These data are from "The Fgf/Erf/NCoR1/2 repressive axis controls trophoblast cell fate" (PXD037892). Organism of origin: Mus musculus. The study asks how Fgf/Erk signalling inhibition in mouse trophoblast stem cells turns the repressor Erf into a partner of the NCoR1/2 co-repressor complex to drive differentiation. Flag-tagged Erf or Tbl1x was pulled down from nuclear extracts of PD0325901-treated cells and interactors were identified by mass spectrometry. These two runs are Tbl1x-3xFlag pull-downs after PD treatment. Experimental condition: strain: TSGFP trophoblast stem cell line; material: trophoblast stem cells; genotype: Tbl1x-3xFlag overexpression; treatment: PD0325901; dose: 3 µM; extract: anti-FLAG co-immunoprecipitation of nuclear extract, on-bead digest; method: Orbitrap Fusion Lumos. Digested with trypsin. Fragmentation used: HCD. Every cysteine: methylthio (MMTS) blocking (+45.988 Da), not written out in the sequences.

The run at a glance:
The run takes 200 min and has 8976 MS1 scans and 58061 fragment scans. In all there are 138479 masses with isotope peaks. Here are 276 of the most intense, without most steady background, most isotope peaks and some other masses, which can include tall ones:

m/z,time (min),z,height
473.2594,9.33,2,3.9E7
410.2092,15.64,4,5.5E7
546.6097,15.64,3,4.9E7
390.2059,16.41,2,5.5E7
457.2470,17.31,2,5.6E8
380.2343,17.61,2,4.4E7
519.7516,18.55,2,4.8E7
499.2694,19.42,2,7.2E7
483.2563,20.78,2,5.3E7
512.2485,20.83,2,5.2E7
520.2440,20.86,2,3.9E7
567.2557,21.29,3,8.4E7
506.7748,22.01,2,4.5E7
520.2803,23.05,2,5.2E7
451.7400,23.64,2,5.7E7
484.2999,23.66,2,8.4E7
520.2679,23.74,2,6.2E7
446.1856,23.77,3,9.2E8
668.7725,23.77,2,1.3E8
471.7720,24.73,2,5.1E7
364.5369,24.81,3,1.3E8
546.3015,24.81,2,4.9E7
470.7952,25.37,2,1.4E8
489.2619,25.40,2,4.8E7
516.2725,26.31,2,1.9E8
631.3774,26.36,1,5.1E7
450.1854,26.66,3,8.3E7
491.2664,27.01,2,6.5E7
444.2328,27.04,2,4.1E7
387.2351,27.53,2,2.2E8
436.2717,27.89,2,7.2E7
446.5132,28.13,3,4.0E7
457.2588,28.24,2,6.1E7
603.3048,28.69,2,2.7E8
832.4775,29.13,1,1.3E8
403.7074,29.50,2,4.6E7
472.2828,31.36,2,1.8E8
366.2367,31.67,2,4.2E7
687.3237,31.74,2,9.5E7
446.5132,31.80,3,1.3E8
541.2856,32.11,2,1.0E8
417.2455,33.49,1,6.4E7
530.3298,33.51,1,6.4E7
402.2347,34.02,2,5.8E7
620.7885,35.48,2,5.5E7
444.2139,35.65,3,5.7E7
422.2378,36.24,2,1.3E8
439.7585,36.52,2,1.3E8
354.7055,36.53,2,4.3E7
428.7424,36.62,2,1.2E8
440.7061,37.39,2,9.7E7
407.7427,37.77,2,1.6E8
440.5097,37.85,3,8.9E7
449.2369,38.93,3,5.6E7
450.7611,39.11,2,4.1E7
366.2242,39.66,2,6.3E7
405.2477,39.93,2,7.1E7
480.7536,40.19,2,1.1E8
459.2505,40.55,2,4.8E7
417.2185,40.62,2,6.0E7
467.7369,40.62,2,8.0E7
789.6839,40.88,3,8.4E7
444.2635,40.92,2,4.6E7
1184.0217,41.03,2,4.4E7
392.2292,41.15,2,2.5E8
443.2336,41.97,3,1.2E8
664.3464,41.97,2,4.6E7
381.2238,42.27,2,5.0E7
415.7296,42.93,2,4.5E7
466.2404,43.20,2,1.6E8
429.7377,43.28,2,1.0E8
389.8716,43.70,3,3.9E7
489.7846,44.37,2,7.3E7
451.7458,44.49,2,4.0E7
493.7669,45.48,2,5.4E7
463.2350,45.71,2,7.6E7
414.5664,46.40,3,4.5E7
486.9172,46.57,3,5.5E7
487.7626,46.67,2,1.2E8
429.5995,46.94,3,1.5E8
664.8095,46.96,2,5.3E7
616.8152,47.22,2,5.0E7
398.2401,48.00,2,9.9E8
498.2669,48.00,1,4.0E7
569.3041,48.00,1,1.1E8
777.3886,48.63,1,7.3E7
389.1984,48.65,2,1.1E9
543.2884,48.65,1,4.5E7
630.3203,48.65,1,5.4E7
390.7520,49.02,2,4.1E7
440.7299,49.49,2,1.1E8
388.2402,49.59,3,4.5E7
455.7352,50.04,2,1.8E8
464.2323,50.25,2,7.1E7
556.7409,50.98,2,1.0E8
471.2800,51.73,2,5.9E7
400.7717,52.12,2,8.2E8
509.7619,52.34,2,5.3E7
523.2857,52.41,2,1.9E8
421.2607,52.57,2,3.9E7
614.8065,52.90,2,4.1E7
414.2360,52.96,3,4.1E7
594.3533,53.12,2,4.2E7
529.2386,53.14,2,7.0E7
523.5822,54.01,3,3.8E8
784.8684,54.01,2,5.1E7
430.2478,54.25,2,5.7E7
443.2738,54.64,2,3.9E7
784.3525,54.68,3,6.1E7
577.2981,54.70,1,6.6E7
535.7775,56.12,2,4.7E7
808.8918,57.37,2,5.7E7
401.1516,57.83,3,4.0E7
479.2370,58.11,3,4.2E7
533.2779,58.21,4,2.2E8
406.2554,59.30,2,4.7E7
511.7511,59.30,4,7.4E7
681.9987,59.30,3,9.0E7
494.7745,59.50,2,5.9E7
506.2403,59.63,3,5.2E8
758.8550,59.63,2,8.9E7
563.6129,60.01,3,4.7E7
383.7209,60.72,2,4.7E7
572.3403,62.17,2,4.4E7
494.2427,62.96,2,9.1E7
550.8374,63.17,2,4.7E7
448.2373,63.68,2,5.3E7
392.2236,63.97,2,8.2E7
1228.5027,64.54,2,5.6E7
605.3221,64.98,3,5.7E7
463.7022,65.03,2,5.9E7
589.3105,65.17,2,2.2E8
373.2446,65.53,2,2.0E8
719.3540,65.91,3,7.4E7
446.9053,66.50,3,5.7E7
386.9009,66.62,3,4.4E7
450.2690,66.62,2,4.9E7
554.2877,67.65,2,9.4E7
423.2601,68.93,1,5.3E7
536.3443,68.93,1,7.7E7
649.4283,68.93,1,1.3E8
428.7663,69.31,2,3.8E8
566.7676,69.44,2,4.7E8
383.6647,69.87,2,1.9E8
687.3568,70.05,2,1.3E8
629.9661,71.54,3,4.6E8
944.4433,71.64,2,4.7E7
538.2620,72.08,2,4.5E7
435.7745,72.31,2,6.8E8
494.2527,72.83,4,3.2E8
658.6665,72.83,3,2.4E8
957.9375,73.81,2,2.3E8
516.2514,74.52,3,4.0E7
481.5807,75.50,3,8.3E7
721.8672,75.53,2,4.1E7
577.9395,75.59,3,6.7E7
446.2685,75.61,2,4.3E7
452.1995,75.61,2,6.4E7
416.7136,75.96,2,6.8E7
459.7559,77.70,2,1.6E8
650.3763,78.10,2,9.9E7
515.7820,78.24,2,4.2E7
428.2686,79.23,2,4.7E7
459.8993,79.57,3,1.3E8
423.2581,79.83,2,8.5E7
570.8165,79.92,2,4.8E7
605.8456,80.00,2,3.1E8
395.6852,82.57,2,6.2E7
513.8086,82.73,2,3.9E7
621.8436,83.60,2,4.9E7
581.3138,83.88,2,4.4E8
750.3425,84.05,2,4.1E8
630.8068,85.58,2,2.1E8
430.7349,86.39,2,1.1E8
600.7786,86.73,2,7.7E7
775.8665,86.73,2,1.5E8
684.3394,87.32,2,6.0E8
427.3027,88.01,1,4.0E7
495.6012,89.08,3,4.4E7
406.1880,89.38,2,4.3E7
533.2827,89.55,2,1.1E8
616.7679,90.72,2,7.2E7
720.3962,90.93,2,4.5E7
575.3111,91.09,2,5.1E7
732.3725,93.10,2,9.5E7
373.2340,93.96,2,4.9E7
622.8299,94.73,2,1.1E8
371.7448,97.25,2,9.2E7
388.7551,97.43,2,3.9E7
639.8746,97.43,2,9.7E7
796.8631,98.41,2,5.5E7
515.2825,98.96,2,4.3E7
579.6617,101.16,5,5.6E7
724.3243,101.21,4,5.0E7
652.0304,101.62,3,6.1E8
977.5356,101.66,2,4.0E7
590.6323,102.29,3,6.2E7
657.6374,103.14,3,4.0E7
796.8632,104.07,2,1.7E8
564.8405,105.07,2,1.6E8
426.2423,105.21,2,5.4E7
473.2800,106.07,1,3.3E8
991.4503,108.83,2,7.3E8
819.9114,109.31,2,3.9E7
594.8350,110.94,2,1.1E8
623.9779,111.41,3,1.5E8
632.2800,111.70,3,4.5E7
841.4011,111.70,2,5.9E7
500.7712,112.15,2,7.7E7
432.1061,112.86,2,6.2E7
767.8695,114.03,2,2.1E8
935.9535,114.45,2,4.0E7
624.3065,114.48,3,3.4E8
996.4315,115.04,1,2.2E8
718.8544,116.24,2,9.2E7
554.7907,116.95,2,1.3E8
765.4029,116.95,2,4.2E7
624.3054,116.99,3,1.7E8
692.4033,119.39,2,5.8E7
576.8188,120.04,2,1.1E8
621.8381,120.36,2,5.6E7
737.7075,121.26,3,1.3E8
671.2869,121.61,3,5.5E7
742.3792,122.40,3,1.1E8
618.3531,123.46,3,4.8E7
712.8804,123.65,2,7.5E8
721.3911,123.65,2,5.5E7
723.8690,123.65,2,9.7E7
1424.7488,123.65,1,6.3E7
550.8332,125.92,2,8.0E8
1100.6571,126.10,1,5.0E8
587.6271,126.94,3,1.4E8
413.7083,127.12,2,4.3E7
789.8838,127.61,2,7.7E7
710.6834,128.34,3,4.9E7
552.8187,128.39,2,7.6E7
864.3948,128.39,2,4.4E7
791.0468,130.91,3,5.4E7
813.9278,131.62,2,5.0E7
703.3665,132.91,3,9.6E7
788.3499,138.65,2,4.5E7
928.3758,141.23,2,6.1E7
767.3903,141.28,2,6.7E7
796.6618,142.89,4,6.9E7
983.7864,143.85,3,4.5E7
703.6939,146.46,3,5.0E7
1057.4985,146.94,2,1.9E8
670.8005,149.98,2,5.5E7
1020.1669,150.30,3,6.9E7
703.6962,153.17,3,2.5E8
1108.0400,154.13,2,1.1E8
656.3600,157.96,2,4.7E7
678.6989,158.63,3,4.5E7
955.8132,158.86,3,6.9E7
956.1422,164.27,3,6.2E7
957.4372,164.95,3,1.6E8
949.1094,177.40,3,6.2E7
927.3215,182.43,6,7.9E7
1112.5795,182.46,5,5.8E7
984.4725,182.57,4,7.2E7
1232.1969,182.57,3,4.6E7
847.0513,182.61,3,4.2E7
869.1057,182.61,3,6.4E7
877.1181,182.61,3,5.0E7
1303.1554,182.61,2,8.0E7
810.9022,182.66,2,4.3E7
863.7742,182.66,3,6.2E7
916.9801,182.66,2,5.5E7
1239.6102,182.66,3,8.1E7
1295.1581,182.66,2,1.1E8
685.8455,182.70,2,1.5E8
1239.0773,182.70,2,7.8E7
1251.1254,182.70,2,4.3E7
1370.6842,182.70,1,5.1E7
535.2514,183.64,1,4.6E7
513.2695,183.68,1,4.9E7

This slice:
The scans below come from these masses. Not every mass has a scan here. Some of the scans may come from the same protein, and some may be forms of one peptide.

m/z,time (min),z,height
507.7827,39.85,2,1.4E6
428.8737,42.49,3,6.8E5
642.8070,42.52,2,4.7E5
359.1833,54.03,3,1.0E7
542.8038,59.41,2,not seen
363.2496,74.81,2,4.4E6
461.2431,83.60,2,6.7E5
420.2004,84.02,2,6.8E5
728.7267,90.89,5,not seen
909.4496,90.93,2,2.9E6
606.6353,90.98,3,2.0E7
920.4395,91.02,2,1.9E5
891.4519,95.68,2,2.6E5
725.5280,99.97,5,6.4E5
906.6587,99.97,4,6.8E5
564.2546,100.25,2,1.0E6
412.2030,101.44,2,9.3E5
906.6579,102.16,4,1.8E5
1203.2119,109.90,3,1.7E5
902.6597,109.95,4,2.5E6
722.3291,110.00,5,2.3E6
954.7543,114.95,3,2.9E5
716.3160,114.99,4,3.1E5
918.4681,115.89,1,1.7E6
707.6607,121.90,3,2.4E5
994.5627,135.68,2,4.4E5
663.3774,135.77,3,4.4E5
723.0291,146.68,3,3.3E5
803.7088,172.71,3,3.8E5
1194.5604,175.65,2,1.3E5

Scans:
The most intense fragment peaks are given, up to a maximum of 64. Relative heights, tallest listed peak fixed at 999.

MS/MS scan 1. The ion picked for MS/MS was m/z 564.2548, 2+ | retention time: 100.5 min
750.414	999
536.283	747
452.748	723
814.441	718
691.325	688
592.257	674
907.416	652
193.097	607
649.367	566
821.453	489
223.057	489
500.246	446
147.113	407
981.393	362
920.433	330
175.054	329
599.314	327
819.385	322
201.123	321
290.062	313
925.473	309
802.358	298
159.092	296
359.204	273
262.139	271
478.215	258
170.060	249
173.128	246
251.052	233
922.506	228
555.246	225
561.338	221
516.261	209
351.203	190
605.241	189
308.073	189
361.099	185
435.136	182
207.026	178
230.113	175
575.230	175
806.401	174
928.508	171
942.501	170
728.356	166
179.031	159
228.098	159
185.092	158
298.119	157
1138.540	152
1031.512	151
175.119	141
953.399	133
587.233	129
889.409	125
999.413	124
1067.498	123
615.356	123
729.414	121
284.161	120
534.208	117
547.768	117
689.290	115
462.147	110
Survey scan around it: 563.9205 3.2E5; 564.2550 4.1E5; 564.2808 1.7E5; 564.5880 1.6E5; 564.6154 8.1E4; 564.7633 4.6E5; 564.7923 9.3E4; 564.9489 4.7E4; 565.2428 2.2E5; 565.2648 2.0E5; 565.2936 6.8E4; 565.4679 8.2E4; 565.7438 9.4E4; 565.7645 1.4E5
Matched peaks: -
Ranked matches: no peptide assigned

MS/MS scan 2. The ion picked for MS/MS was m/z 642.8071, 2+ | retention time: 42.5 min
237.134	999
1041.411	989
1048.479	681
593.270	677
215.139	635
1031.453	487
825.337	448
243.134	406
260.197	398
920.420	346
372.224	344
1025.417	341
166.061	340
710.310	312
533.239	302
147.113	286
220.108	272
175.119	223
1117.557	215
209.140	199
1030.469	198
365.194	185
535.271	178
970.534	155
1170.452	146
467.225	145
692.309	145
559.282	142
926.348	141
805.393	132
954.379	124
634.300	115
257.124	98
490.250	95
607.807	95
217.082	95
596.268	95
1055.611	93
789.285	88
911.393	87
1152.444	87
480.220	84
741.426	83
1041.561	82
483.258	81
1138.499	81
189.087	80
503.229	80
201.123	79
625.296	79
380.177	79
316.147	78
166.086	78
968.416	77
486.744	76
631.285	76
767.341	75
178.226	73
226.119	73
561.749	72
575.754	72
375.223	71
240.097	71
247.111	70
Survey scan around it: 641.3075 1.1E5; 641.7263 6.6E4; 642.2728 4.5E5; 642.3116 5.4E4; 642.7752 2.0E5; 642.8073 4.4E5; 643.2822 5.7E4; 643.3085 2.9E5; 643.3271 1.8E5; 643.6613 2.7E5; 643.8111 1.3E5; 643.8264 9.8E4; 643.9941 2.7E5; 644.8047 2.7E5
Matched peaks: 147.113: y1, 201.123: internal LS, 209.140: a2, 237.134: b2, 260.197: y2, 316.147: internal DLS, 365.194: b3, 375.223: y3, 480.220: b4, 490.250: y4, 593.270: y10^2, 634.300: p-NH3^2, 692.309: y6, 805.393: y7, 920.420: y8, 1025.417: b9, 1030.469: y9-H2O, 1031.453: y9-NH3, 1048.479: y9, 1138.499: b10
Ranked matches: {"VHQDLSDDDIK": "99%"}

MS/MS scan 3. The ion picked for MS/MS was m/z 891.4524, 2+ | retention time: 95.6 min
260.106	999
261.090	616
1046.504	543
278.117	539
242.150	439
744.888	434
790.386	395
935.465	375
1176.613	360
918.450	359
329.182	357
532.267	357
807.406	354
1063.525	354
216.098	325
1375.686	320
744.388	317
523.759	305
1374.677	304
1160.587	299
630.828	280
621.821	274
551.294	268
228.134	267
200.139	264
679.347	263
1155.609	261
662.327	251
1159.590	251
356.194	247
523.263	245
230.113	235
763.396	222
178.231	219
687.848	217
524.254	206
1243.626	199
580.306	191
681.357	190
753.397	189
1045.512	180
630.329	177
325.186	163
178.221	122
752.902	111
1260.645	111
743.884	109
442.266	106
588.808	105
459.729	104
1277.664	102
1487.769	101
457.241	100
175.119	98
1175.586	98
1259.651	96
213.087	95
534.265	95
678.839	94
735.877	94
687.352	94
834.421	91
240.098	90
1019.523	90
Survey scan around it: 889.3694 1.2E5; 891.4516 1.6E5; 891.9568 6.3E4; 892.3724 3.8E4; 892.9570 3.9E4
Matched peaks: 200.139: internal NL-CO, 213.087: b2-NH3, 216.098: internal TN, 228.134: internal NL, 230.113: b2, 242.150: internal QL, 260.106: y2-H2O, 261.090: y2-NH3, 278.117: y2, 325.186: b3-H2O, 329.182: internal LTN, 356.194: internal NLQ, 442.266: internal LTNL, 457.241: internal QLTN, 459.729: b8-NH3^2, 523.263: b9-H2O^2, 523.759: b9-NH3^2, 532.267: b9^2, 534.265: b5-NH3, 551.294: b5, 588.808: b10^2, 630.329: b11-H2O^2, 630.828: b11-NH3^2, 662.327: b6-NH3, 679.347: b6, 687.352: b12-H2O^2, 687.848: b12-NH3^2, 743.884: b13-H2O^2, 744.388: b13-NH3^2, 744.888: b13-NH3^2 13C, 752.902: b13^2, 753.397: b13^2 13C, 790.386: b7-NH3, 807.406: b7, 918.450: b8-NH3, 935.465: b8, 1045.512: b9-H2O, 1046.504: b9-NH3, 1063.525: b9, 1159.590: b10-NH3, 1160.587: b10-NH3 13C, 1176.613: b10, 1259.651: b11-H2O, 1260.645: b11-NH3, 1277.664: b11, 1374.677: b12-NH3, 1375.686: b12-NH3 13C, 1487.769: b13-NH3
Ranked matches: {"QTIAHQQQQLTNLQM": "99%"}

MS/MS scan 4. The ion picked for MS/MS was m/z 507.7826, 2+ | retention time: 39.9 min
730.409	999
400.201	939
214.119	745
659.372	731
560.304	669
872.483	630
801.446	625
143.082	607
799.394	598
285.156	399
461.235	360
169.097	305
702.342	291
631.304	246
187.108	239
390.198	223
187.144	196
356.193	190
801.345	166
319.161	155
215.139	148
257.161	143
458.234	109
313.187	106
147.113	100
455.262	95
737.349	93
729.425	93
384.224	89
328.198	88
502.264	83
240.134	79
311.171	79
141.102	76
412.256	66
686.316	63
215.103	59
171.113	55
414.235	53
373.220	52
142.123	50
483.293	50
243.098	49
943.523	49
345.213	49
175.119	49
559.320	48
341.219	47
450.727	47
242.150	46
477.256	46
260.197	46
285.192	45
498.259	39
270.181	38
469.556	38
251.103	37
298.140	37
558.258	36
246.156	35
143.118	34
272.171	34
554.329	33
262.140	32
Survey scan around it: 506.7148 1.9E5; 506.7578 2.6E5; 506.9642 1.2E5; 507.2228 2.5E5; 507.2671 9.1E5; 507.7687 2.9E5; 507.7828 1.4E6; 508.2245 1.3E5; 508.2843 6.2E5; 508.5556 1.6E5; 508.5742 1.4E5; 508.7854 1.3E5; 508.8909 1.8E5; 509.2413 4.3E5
Matched peaks: 143.082: b2, 143.118: internal AV-CO, 147.113: y1, 171.113: internal AV, 214.119: b3, 242.150: internal AAV, 257.161: a4, 262.140: y2, 270.181: internal AVV, 285.156: b4, 313.187: internal AAAV, 319.161: y3, 328.198: a5, 341.219: internal AAVV, 356.193: b5, 390.198: y4, 455.262: b6, 461.235: y5, 554.329: b7, 560.304: y6, 659.372: y7, 730.409: y8, 801.446: y9, 872.483: y10, 943.523: y11
Ranked matches: {"AAAAAVVAAGDK": "99%"}

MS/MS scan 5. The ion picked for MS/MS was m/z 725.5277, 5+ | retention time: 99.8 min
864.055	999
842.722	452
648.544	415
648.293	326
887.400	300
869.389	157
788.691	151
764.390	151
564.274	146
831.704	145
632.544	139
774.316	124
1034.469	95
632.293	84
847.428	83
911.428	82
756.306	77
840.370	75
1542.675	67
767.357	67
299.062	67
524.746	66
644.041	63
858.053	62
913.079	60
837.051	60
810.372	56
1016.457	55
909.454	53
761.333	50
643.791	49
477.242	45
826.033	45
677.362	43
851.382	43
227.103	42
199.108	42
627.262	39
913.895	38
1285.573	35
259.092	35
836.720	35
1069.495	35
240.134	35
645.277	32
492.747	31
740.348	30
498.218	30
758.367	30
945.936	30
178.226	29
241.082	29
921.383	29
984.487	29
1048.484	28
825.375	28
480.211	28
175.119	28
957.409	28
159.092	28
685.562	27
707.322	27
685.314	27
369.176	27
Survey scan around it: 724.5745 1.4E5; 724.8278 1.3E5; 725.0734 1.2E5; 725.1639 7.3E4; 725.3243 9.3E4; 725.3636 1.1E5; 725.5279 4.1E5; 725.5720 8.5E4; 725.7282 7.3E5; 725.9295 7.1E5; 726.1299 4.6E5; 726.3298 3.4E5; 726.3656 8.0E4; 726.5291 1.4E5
Matched peaks: 175.119: y1, 199.108: internal PE-CO, 227.103: internal PE, 240.134: b2-H2O, 241.082: internal EE-H2O, 259.092: internal EE, 369.176: b3-H2O, 477.242: y5, 492.747: y10-CH4SO^2, 498.218: b4-H2O, 524.746: y10^2, 564.274: y6, 627.262: b5-H2O, 645.277: b5, 648.293: y28^5, 677.362: y7, 756.306: b6-H2O, 761.333: y14^2, 764.390: y8, 774.316: b6, 788.691: y21^3, 831.704: y22^3, 847.428: y9-CH4SO, 864.055: y23^3, 869.389: b7-H2O, 887.400: b7, 911.428: y9, 913.079: y24^3, 984.487: y10-CH4SO, 1016.457: b8-H2O, 1034.469: b8, 1048.484: y10
Ranked matches: {"EKEEEELFPESERPEMLSEQEHM(ox)SISGSSAR": "99%"}

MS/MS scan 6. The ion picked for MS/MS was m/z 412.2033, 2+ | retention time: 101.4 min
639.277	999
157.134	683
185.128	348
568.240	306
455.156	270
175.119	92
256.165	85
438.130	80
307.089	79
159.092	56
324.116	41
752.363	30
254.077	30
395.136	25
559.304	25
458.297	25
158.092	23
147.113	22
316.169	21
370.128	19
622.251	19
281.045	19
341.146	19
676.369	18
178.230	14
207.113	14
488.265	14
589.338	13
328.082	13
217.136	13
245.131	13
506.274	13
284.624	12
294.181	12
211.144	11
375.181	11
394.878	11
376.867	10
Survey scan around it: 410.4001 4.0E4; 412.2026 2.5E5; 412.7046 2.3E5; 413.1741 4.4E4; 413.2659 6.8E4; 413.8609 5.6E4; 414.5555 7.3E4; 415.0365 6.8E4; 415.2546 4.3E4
Matched peaks: 157.134: a2, 158.092: y1-NH3, 175.119: y1, 185.128: b2, 217.136: internal IM-CO, 245.131: internal IM, 256.165: b3, 281.045: internal MC, 284.624: y4^2, 307.089: y2-NH3, 316.169: internal AIM, 324.116: y2, 438.130: y3-NH3, 455.156: y3, 568.240: y4, 622.251: y5-NH3, 639.277: y5, 752.363: y6
Ranked matches: {"ALAIMCR": "99%"}

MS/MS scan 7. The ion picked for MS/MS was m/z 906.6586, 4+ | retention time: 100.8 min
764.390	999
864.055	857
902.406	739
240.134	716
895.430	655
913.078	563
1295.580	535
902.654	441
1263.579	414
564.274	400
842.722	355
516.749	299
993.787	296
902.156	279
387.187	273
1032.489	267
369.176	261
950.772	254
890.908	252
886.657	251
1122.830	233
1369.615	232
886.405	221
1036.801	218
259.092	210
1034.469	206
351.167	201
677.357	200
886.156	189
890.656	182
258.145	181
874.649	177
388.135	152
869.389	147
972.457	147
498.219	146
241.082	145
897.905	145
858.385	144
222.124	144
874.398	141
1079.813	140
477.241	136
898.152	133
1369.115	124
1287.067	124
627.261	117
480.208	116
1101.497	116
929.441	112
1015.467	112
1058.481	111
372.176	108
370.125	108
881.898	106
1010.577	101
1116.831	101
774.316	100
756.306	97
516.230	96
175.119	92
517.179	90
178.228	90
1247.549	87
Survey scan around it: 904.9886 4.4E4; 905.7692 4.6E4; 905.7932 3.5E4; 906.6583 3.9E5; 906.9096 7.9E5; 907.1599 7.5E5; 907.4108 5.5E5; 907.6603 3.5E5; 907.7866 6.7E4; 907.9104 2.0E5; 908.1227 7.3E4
The same neutral mass as scan 5, at another charge. A modification may sit on another residue here, which would move the fragments between the two sites. The peaks in common include that scan's b8, y1, y5, y6, y7, y8, y23^3 and y24^3.
Matched peaks: 175.119: y1, 240.134: b2-H2O, 241.082: internal EE-H2O, 258.145: b2, 259.092: internal EE, 369.176: b3-H2O, 370.125: internal EEE-H2O, 372.176: internal EEL, 387.187: b3, 388.135: internal EEE, 477.241: y5, 498.219: b4-H2O, 516.230: b4, 516.749: y10^2, 517.179: internal EEEE, 564.274: y6, 627.261: b5-H2O, 677.357: y7, 756.306: b6-H2O, 764.390: y8, 774.316: b6, 864.055: y23^3, 869.389: b7-H2O, 874.398: y16-H2O^2, 890.656: p-CH4SO^4, 890.908: p-CH4SO^4 13C, 895.430: y9, 902.156: p-H2O^4, 902.406: p-NH3^4, 902.654: p-NH3^4 13C, 913.078: y24^3, 950.772: y25^3, 993.787: y26^3, 1015.467: y10-NH3, 1032.489: y10, 1034.469: b8, 1036.801: y27^3, 1079.813: y28^3, 1122.830: y29^3, 1263.579: y23-CH4SO^2, 1287.067: y23-NH3^2, 1295.580: y23^2, 1369.115: y24^2, 1369.615: y24^2 13C
Ranked matches: {"EKEEEELFPESERPEM(ox)LSEQEHMSISGSSAR": "90%"}

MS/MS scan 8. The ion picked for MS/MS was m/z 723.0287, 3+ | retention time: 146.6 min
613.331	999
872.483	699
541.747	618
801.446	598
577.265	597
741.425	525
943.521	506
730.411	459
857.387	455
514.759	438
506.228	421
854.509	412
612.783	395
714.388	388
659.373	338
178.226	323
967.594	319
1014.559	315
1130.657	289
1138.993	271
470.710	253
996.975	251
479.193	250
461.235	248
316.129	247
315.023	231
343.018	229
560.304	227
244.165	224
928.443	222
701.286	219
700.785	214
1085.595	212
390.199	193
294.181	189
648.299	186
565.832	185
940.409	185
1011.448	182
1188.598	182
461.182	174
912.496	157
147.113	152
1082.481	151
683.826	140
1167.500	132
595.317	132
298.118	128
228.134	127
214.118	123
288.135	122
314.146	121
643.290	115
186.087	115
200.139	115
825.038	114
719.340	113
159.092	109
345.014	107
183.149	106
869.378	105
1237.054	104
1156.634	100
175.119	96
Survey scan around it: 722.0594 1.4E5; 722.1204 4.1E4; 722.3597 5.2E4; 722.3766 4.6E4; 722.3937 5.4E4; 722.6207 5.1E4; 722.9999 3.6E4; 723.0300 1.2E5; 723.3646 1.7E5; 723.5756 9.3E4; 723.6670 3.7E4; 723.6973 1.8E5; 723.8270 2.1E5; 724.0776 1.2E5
Compared with scan 4, the neutral mass is about 1152.51 Da heavier. The peaks in common include that scan's y4, y5, y6, y7, y8, y9, y10 and y11.
Matched peaks: 147.113: y1, 186.087: b2, 214.118: internal AAA, 314.146: b3, 390.199: y4, 461.235: y5, 560.304: y6, 659.373: y7, 701.286: b8, 730.411: y8, 801.446: y9, 869.378: b10, 872.483: y10, 940.409: b11, 943.521: y11, 1011.448: b12, 1014.559: y12, 1082.481: b13, 1085.595: y13, 1156.634: y14
Ranked matches: {"GQQGGGSEPAAAAAAAAAAVVAAGDK": "99%"}

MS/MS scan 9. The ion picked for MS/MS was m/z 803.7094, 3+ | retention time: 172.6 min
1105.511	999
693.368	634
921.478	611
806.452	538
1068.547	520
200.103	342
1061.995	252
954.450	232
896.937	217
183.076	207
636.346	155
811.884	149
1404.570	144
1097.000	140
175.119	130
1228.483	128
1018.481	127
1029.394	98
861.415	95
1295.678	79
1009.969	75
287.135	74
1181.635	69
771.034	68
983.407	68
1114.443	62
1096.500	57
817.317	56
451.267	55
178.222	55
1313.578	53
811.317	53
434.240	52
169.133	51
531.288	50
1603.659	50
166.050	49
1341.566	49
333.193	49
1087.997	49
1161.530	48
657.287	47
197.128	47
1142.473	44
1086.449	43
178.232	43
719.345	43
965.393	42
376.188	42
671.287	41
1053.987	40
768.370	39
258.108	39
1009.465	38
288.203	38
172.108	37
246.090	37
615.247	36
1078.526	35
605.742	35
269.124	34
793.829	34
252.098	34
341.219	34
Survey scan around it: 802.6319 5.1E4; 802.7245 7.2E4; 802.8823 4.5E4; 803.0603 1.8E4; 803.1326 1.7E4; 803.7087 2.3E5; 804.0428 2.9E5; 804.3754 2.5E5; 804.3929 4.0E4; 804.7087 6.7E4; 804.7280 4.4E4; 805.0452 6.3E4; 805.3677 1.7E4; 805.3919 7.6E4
Matched peaks: -
Ranked matches: no peptide assigned

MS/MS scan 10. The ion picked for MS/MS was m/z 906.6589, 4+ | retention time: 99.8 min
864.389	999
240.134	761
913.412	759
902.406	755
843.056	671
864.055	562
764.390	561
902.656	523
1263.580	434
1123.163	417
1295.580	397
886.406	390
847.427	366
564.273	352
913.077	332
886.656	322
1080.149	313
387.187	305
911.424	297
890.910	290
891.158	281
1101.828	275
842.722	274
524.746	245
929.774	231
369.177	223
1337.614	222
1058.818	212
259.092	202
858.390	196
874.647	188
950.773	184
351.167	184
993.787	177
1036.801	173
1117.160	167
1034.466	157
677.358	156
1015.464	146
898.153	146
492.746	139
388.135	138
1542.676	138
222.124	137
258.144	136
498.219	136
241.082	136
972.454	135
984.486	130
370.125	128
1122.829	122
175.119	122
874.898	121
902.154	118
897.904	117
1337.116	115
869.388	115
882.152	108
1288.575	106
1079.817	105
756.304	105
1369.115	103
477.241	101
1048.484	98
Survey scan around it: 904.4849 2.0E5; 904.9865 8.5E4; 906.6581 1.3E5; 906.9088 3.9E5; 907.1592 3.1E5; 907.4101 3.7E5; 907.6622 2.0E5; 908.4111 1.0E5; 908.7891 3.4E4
Same precursor as scan 7. A modification may sit on another residue here, which would move the fragments between the two sites. The peaks in common include that scan's y23^3, y24^2, y24^3, y25^3, y26^3, y27^3, y28^3 and y29^3.
Matched peaks: 175.119: y1, 240.134: b2-H2O, 241.082: internal EE-H2O, 258.144: b2, 259.092: internal EE, 369.177: b3-H2O, 370.125: internal EEE-H2O, 387.187: b3, 388.135: internal EEE, 477.241: y5, 492.746: y10-CH4SO^2, 498.219: b4-H2O, 524.746: y10^2, 564.273: y6, 677.358: y7, 756.304: b6-H2O, 764.390: y8, 847.427: y9-CH4SO, 864.055: y23^3, 864.389: y23^3 13C, 869.388: b7-H2O, 902.154: p-H2O^4, 902.406: p-NH3^4, 902.656: p-NH3^4 13C, 911.424: y9, 913.077: y24^3, 913.412: y24^3 13C, 950.773: y25^3, 984.486: y10-CH4SO, 993.787: y26^3, 1034.466: b8, 1036.801: y27^3, 1048.484: y10, 1079.817: y28^3, 1080.149: y28^3 13C, 1122.829: y29^3, 1123.163: y29^3 13C, 1263.580: y23-CH4SO^2, 1288.575: b21^2, 1295.580: y23^2, 1337.116: y24-CH4SO^2, 1337.614: y24-CH4SO^2 13C, 1369.115: y24^2
Ranked matches: {"EKEEEELFPESERPEMLSEQEHM(ox)SISGSSAR": "90%"}

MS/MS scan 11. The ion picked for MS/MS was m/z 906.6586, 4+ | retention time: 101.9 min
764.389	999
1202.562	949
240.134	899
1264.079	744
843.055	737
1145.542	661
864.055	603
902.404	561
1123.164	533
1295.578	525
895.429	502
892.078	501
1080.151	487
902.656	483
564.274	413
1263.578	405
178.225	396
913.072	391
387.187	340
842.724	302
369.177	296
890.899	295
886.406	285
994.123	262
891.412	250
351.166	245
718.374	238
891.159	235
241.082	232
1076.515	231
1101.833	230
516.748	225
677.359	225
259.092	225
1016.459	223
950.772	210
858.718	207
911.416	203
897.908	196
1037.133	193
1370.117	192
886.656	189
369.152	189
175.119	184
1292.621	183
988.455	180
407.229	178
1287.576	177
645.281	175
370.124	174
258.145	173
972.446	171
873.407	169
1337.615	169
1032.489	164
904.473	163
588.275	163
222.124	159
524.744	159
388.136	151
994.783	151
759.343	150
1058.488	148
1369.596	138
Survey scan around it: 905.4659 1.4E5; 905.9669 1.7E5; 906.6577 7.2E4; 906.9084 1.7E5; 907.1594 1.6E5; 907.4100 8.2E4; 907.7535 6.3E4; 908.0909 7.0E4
Same precursor as scan 7. Recurring here: that scan's y8, y9, y10, y10^2, y23^2, y23^3, y24^3 and y25^3.
Matched peaks: 175.119: y1, 240.134: b2-H2O, 258.145: b2, 369.177: b3-H2O, 370.124: internal EEE-H2O, 387.187: b3, 388.136: internal EEE, 516.748: y10^2, 564.274: y6, 677.359: y7, 764.389: y8, 864.055: y23^3, 895.429: y9, 902.404: p-NH3^4, 902.656: p-NH3^4 13C, 913.072: y24^3, 950.772: y25^3, 1016.459: b8-H2O, 1032.489: y10, 1263.578: y23-CH4SO^2, 1264.079: y23-CH4SO^2 13C, 1295.578: y23^2
Ranked matches: {"EKEEEELFPESERPEM(ox)LSEQEHMSISGSSAR": "90%"}

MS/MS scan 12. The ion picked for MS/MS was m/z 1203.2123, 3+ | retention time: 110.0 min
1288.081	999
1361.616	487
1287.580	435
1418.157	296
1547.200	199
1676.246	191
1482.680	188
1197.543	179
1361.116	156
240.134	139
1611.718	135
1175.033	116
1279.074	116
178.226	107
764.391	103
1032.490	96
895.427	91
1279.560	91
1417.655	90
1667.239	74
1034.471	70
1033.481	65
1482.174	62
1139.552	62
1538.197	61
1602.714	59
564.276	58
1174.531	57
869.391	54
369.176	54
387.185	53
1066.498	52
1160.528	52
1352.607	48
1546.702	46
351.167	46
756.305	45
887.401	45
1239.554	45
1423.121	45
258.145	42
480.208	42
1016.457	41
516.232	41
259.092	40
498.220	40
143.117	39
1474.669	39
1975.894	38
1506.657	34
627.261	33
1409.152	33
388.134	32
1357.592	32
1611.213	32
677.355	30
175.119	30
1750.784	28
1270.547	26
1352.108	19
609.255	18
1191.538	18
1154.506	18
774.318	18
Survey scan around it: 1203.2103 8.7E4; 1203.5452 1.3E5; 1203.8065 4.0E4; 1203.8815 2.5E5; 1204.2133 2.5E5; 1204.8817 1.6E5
Relative to scan 5, the neutral mass is about 15.99 Da lighter. Recurring here: scan 5's b6, b7, b8, y1, y6, y7 and y8. Moved by the same mass: scan 5's y9 to 895.427, y10 to 1032.490.
Matched peaks: 175.119: y1, 240.134: b2-H2O, 258.145: b2, 259.092: internal EE, 369.176: b3-H2O, 387.185: b3, 388.134: internal EEE, 498.220: b4-H2O, 516.232: b4, 564.276: y6, 627.261: b5-H2O, 677.355: y7, 756.305: b6-H2O, 764.391: y8, 774.318: b6, 869.391: b7-H2O, 887.401: b7, 895.427: y9, 1016.457: b8-H2O, 1032.490: y10, 1034.471: b8, 1066.498: y19^2, 1174.531: y21^2, 1175.033: y21^2 13C, 1197.543: p-NH3^3, 1279.074: y23-NH3^2, 1279.560: b21-H2O^2, 1287.580: y23^2, 1288.081: y23^2 13C, 1352.108: y24-H2O^2, 1352.607: y24-NH3^2, 1361.116: y24^2, 1361.616: y24^2 13C, 1409.152: y25-NH3^2, 1417.655: y25^2, 1482.174: y26^2, 1482.680: y26^2 13C, 1538.197: y27-NH3^2, 1546.702: y27^2, 1602.714: y28-NH3^2, 1611.213: y28^2, 1667.239: y29-NH3^2, 1975.894: y18
Ranked matches: {"EKEEEELFPESERPEMLSEQEHMSISGSSAR": "99%"}

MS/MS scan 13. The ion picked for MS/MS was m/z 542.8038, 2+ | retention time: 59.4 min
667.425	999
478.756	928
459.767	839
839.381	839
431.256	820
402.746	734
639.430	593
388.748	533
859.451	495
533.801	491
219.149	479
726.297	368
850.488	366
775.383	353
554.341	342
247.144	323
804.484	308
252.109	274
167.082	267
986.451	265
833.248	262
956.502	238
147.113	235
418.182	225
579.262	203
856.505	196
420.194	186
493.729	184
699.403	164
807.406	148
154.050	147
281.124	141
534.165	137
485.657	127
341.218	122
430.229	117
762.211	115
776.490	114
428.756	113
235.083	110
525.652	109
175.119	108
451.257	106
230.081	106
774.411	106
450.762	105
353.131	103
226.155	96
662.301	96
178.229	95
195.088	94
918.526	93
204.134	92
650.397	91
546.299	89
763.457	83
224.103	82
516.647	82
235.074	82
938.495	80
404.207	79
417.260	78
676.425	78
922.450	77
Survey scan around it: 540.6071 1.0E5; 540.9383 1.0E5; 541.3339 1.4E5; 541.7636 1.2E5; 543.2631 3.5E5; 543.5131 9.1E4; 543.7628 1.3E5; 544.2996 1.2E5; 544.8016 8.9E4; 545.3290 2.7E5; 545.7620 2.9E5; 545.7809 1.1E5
Matched peaks: 147.113: y1, 226.155: b2, 404.207: b8-H2O^2, 430.229: y8^2, 478.756: y9^2, 533.801: p-H2O^2, 807.406: b8-H2O, 859.451: y8, 938.495: b9, 956.502: y9
Ranked matches: {"KPPQGTESIK": "50%"}

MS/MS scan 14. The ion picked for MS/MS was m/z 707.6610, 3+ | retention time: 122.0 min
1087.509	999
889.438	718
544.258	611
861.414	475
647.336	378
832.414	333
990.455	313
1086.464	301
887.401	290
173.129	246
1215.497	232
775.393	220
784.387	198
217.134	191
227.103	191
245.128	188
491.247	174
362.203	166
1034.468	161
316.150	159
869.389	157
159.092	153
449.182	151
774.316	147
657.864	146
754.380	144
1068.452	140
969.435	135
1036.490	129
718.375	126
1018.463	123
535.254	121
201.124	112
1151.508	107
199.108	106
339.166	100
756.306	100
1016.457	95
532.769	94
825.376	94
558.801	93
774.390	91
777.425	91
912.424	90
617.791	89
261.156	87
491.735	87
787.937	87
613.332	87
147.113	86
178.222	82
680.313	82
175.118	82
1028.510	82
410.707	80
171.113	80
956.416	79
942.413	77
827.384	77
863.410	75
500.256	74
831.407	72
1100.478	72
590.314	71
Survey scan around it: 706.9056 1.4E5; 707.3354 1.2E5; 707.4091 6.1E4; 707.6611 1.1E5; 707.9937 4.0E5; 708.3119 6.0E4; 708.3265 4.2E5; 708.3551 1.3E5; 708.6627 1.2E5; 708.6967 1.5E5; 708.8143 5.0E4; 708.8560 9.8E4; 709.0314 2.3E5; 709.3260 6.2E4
Relative to scan 12, this peptide measures about 1486.65 Da lighter. The peaks in common include that scan's b6, b7 and b8. Shifted by that mass, divided by the ion's charge: scan 12's y23^2 to 544.258 (y9^2 here), y24^2 to 617.791 (y10^2 here).
Matched peaks: 535.254: y9-H2O^2, 544.258: y9^2, 617.791: y10^2, 756.306: b6-H2O, 774.316: b6, 861.414: y7, 869.389: b7-H2O, 887.401: b7, 990.455: y8, 1016.457: b8-H2O, 1034.468: b8, 1087.509: y9
Ranked matches: {"EKEEEELFPESERPEML": "90%"}

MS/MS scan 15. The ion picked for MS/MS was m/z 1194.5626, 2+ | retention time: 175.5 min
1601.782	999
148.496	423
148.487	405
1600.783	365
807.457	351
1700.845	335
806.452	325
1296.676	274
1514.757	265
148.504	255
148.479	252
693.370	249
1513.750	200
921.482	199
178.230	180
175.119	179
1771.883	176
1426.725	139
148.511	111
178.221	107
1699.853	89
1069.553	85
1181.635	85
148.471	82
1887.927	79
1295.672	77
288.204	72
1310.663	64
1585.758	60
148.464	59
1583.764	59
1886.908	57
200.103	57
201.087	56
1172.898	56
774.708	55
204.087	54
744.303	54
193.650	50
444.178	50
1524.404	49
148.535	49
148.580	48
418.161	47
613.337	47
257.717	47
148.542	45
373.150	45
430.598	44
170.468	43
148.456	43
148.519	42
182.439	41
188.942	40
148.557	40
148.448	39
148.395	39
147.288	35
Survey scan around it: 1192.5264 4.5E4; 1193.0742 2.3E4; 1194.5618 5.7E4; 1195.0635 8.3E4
Matched peaks: -
Ranked matches: none found

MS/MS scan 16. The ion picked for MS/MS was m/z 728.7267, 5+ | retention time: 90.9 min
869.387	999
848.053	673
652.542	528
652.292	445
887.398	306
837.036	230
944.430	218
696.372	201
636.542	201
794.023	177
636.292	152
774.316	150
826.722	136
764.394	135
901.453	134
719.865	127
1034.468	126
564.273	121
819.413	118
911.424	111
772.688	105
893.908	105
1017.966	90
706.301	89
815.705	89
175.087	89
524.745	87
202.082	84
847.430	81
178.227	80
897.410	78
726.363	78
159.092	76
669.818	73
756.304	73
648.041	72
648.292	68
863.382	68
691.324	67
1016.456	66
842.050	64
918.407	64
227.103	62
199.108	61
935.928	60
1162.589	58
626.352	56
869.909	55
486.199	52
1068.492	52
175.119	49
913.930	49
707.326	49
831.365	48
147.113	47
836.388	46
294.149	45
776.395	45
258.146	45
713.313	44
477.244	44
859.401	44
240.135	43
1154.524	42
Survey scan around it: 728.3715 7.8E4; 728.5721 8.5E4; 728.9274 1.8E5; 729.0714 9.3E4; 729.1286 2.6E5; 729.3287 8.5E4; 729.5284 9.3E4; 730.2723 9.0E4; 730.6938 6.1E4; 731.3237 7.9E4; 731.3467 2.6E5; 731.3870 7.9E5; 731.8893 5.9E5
Relative to scan 10, this peptide measures about 15.99 Da heavier. Shared peaks include that scan's b2, b8, y1, y5, y6, y8, y9 and y10^2. Shifted by that mass, divided by the ion's charge: scan 10's y23^3 to 869.387, y24^3 to 918.407.
Matched peaks: 175.119: y1, 240.135: b2-H2O, 258.146: b2, 477.244: y5, 524.745: y10^2, 564.273: y6, 756.304: b6-H2O, 764.394: y8, 774.316: b6, 794.023: y21^3, 837.036: y22^3, 847.430: y9-CH4SO, 859.401: a7, 869.387: y23^3, 887.398: b7, 911.424: y9, 918.407: y24^3, 1016.456: b8-H2O, 1034.468: b8
Ranked matches: {"EKEEEELFPESERPEM(ox)LSEQEHM(ox)SISGSSAR": "90%"}

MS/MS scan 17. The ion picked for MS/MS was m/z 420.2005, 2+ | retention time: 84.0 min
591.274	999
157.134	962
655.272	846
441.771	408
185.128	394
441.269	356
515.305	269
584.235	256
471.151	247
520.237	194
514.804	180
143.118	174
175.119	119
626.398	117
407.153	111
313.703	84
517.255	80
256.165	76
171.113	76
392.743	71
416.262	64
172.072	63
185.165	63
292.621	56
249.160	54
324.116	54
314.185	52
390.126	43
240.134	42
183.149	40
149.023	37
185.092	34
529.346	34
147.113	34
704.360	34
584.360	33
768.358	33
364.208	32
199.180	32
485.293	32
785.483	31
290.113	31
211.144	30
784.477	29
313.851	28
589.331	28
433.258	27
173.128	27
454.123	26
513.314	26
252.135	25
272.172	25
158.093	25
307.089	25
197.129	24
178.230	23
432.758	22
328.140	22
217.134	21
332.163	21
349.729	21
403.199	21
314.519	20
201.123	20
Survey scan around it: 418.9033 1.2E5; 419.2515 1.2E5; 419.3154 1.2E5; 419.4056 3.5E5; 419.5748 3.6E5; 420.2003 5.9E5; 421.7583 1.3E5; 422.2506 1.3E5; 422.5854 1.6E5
Against scan 6, this peptide measures about 15.99 Da heavier. Recurring here: that scan's b2, b3, y1 and y2. Shifted by that mass, divided by the ion's charge: that scan's y3 to 471.151, y4 to 584.235, y4^2 to 292.621, y5 to 655.272, y6 to 768.358.
Matched peaks: 157.134: a2, 158.093: y1-NH3, 175.119: y1, 185.128: b2, 256.165: b3, 292.621: y4^2, 307.089: y2-NH3, 324.116: y2, 328.140: y5^2, 332.163: internal AIM(ox), 407.153: y3-CH4SO, 454.123: y3-NH3, 471.151: y3, 520.237: y4-CH4SO, 584.235: y4, 591.274: y5-CH4SO, 655.272: y5, 704.360: y6-CH4SO, 768.358: y6
Ranked matches: {"ALAIM(ox)CR": "99%"}

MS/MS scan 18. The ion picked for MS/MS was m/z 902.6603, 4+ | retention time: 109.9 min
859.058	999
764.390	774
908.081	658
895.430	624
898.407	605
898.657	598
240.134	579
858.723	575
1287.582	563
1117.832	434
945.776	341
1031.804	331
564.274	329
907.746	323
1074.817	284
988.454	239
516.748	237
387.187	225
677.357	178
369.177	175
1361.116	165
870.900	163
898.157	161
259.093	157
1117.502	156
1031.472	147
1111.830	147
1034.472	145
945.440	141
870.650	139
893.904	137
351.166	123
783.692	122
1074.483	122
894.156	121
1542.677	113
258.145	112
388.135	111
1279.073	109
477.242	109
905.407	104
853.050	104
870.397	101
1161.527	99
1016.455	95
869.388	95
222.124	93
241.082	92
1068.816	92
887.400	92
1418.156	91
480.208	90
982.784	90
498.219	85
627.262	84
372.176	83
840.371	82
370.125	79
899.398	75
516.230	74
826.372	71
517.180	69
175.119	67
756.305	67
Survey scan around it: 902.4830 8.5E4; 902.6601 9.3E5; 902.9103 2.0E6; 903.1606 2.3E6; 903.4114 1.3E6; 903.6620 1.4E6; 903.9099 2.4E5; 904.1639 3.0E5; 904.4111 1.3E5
Same neutral mass as scan 12, in a different charge state and at about the same time. Recurring here: scan 12's b8, y1, y6, y7, y8, y9, y23^2 and y24^2.
Matched peaks: 175.119: y1, 240.134: b2-H2O, 241.082: internal EE-H2O, 258.145: b2, 259.093: internal EE, 369.177: b3-H2O, 370.125: internal EEE-H2O, 372.176: internal EEL, 387.187: b3, 388.135: internal EEE, 477.242: y5, 498.219: b4-H2O, 516.230: b4, 516.748: y10^2, 517.180: internal EEEE, 564.274: y6, 627.262: b5-H2O, 677.357: y7, 756.305: b6-H2O, 764.390: y8, 826.372: y22^3, 858.723: y23^3, 859.058: y23^3 13C, 869.388: b7-H2O, 870.397: y30^4, 870.650: y30^4 13C, 870.900: y30^4 13C2, 887.400: b7, 895.430: y9, 898.157: p-H2O^4, 898.407: p-NH3^4, 898.657: p-NH3^4 13C, 907.746: y24^3, 908.081: y24^3 13C, 945.440: y25^3, 945.776: y25^3 13C, 988.454: y18^2, 1016.455: b8-H2O, 1031.472: y27^3, 1031.804: y27^3 13C, 1034.472: b8, 1074.483: y28^3, 1074.817: y28^3 13C, 1117.502: y29^3, 1117.832: y29^3 13C, 1161.527: y11, 1279.073: y23-NH3^2, 1287.582: y23^2, 1361.116: y24^2
Ranked matches: {"EKEEEELFPESERPEMLSEQEHMSISGSSAR": "99%"}

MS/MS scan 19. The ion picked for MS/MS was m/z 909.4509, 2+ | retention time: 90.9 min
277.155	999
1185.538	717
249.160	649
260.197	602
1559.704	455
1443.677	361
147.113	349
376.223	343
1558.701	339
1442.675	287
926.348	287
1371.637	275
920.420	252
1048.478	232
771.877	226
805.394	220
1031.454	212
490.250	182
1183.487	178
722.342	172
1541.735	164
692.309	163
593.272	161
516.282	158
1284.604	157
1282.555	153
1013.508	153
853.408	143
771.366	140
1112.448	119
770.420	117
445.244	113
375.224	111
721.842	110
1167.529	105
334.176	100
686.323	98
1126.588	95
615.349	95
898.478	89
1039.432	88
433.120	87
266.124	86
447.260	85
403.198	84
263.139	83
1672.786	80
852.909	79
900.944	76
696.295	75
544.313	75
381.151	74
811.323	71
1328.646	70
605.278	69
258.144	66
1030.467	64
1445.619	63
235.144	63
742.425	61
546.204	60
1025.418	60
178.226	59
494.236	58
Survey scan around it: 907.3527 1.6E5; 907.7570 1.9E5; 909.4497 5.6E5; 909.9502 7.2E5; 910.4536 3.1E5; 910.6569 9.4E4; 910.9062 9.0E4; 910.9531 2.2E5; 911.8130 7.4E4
Relative to scan 2, this peptide measures about 533.29 Da heavier. Shared peaks include scan 2's y2, y3, y4, y6, y7, y8, y9 and y10^2. Shifted by that mass: scan 2's b2 to 770.420 (b7 here), b3 to 898.478 (b8 here), b4 to 1013.508 (b9 here), b9 to 1558.701 (b14 here).
Matched peaks: 147.113: y1, 235.144: internal YV-CO, 249.160: a2, 258.144: internal VAS, 260.197: y2, 263.139: internal YV, 266.124: internal HQ, 277.155: b2, 334.176: internal YVA, 375.224: y3, 376.223: b3, 381.151: internal HQD, 433.120: internal SDDD, 447.260: b4, 490.250: y4, 494.236: internal HQDL, 516.282: b5-H2O, 593.272: y10^2, 605.278: y5, 615.349: b6-H2O, 686.323: y12^2, 692.309: y6, 721.842: y13^2, 722.342: b13^2, 742.425: a7, 770.420: b7, 805.394: y7, 852.909: y15^2, 853.408: y15^2 13C, 898.478: b8, 900.944: p-NH3^2, 920.420: y8, 1013.508: b9, 1030.467: y9-H2O, 1031.454: y9-NH3, 1048.478: y9, 1126.588: b10, 1167.529: y10-H2O, 1185.538: y10, 1284.604: y11, 1328.646: b12, 1371.637: y12, 1442.675: y13, 1443.677: b13, 1541.735: y14, 1558.701: b14, 1559.704: b14 13C
Ranked matches: {"IYVASVHQDLSDDDIK": "99%"}

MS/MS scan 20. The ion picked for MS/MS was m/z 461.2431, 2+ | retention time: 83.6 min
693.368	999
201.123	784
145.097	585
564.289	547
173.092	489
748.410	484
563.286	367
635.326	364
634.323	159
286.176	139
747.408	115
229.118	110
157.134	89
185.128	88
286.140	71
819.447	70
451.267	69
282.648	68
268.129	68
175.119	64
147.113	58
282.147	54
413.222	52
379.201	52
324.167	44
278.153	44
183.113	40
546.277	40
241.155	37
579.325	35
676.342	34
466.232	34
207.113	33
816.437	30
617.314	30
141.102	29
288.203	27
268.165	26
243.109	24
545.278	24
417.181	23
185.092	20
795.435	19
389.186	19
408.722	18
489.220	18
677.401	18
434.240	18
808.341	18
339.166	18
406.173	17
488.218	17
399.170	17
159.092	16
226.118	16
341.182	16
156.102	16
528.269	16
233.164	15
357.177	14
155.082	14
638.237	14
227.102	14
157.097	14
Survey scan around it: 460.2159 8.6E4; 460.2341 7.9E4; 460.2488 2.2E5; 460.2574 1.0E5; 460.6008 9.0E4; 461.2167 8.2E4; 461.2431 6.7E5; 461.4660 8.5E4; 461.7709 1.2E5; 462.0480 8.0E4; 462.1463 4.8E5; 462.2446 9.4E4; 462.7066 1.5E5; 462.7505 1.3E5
Matched peaks: 175.119: y1, 201.123: a2, 229.118: b2, 243.109: internal GGQ, 268.129: b3-H2O, 286.140: b3, 288.203: y2, 406.173: internal GGQY, 434.240: y3-NH3, 451.267: y3, 579.325: y4, 676.342: y6-NH3, 693.368: y6
Ranked matches: {"DLGGQYLR": "99%"}

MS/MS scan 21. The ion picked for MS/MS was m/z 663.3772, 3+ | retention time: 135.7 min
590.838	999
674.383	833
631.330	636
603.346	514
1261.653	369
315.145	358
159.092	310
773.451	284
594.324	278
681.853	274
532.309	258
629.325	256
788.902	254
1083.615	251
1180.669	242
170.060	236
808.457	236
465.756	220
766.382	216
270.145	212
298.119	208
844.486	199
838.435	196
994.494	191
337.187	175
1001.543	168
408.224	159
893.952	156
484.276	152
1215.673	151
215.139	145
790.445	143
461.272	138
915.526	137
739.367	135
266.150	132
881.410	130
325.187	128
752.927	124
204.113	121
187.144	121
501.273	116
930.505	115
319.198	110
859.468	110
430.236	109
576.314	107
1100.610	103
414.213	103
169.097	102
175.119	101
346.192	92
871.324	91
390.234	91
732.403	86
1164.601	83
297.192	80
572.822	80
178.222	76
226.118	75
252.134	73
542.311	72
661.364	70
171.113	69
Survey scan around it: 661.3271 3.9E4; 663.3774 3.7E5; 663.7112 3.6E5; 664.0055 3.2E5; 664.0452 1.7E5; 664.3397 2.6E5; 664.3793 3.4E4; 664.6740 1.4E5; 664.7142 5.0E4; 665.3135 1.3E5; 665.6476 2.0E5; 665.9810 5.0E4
Matched peaks: 169.097: internal PA, 171.113: internal GL, 187.144: a2, 215.139: b2, 252.134: internal TPA-H2O, 266.150: internal PPA, 270.145: internal TPA, 319.198: y3, 325.187: internal PGGL, 337.187: internal PPAA, 390.234: y4, 408.224: internal PPAAA, 461.272: y5, 484.276: b5, 532.309: y6, 542.311: y13^2, 590.838: y14^2, 603.346: y7, 674.383: y8, 752.927: y18^2, 773.451: y9, 790.445: b9-H2O, 808.457: b9, 844.486: y10, 915.526: y11, 1083.615: y13, 1180.669: y14, 1215.673: b14
Ranked matches: {"LTPATPGGLPPAAAVAAAAATAK": "99%"}

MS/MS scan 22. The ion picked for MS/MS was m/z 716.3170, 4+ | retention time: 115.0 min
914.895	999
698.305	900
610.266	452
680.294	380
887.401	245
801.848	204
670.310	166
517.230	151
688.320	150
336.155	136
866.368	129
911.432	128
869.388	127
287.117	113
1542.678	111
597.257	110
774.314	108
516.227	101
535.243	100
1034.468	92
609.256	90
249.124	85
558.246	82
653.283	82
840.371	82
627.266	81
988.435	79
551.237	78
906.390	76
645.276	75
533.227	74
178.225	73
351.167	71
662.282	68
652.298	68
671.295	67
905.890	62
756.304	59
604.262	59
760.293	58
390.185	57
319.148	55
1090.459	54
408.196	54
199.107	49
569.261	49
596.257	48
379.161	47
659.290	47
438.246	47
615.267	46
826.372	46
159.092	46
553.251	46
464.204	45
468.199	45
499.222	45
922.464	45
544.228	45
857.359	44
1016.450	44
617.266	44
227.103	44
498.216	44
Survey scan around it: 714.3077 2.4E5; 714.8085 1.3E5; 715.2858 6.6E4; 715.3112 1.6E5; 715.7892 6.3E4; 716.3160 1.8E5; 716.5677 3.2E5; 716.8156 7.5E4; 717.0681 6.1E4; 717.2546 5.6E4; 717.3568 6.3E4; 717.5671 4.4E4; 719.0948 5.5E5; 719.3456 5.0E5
Relative to scan 14, this peptide measures about 741.28 Da heavier. Recurring here: that scan's b6, b7 and b8. Moved by the same mass, divided by the ion's charge: that scan's y9^2 to 914.895 (y15^2 here), y10^2 to 988.435 (y16^2 here).
Matched peaks: 199.107: internal PE-CO, 227.103: internal PE, 287.117: y2, 498.216: b4-H2O, 516.227: b4, 610.266: y15^3, 627.266: b5-H2O, 645.276: b5, 659.290: y16^3, 756.304: b6-H2O, 760.293: y6, 774.314: b6, 801.848: y13^2, 857.359: y14-H2O^2, 866.368: y14^2, 869.388: b7-H2O, 887.401: b7, 905.890: y15-H2O^2, 906.390: y15-NH3^2, 914.895: y15^2, 988.435: y16^2, 1016.450: b8-H2O, 1034.468: b8
Ranked matches: {"EKEEEELFPESERPEMLSEQEHM": "90%"}

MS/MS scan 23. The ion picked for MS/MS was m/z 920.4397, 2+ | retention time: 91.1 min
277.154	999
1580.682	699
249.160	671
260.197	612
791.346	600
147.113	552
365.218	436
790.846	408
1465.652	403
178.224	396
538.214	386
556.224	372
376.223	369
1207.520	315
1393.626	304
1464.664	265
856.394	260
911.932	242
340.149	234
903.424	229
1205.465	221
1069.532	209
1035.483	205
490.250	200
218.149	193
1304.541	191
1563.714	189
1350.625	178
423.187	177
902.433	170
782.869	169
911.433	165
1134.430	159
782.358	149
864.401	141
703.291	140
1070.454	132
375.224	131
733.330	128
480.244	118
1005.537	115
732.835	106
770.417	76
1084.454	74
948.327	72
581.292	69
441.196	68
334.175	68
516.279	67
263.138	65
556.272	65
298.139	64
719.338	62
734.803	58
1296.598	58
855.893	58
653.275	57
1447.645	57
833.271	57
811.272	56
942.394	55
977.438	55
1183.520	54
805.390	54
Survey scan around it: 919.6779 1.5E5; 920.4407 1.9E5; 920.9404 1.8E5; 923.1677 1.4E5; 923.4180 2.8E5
Matched peaks: -
Ranked matches: unknown

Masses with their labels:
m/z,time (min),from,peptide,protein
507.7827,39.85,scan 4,AAAAAVVAAGDK,Puf60
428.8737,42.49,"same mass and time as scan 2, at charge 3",VHQDLSDDDIK,Puf60
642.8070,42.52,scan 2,VHQDLSDDDIK,Puf60
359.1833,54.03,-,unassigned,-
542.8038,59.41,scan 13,KPPQGTESIK (uncertain),"Puf60, if the peptide is right"
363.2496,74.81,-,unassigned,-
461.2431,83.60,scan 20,DLGGQYLR,Puf60
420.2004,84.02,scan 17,ALAIM(ox)CR,Puf60
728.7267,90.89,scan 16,EKEEEELFPESERPEM(ox)LSEQEHM(ox)SISGSSAR,Puf60
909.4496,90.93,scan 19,IYVASVHQDLSDDDIK,Puf60
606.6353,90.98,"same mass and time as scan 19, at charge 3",IYVASVHQDLSDDDIK,Puf60
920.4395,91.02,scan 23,unassigned,-
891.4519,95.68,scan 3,QTIAHQQQQLTNLQM,Puf60
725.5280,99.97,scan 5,EKEEEELFPESERPEMLSEQEHM(ox)SISGSSAR,Puf60
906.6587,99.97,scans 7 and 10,EKEEEELFPESERPEMLSEQEHM(ox)SISGSSAR,Puf60
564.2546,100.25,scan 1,unassigned,-
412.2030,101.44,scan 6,ALAIMCR,Puf60
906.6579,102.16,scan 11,EKEEEELFPESERPEM(ox)LSEQEHMSISGSSAR,Puf60
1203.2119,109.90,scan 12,EKEEEELFPESERPEMLSEQEHMSISGSSAR,Puf60
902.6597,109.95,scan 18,EKEEEELFPESERPEMLSEQEHMSISGSSAR,Puf60
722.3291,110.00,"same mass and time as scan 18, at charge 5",EKEEEELFPESERPEMLSEQEHMSISGSSAR,Puf60
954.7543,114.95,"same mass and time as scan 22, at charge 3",EKEEEELFPESERPEMLSEQEHM,Puf60
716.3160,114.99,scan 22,EKEEEELFPESERPEMLSEQEHM,Puf60
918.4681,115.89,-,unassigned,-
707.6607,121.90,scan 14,EKEEEELFPESERPEML,Puf60
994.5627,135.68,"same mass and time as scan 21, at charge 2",LTPATPGGLPPAAAVAAAAATAK,Puf60
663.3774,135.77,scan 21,LTPATPGGLPPAAAVAAAAATAK,Puf60
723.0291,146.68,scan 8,GQQGGGSEPAAAAAAAAAAVVAAGDK,Puf60
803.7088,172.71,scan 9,unassigned,-
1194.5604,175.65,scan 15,unassigned,-

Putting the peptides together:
- Scans 2, 3, 4, 5, 6, 7, 8, 10, 11, 12, 14, 16, 17, 18, 19, 20, 21 and 22: 11 peptides of Poly(U)-binding-splicing factor PUF60 (Puf60, Q3UEB3). These scans cover residues 12-37, 91-105, 129-135, 233-248, 296-303, 315-337 and 423-453 of its 564 residues. Scan 13 may belong here too.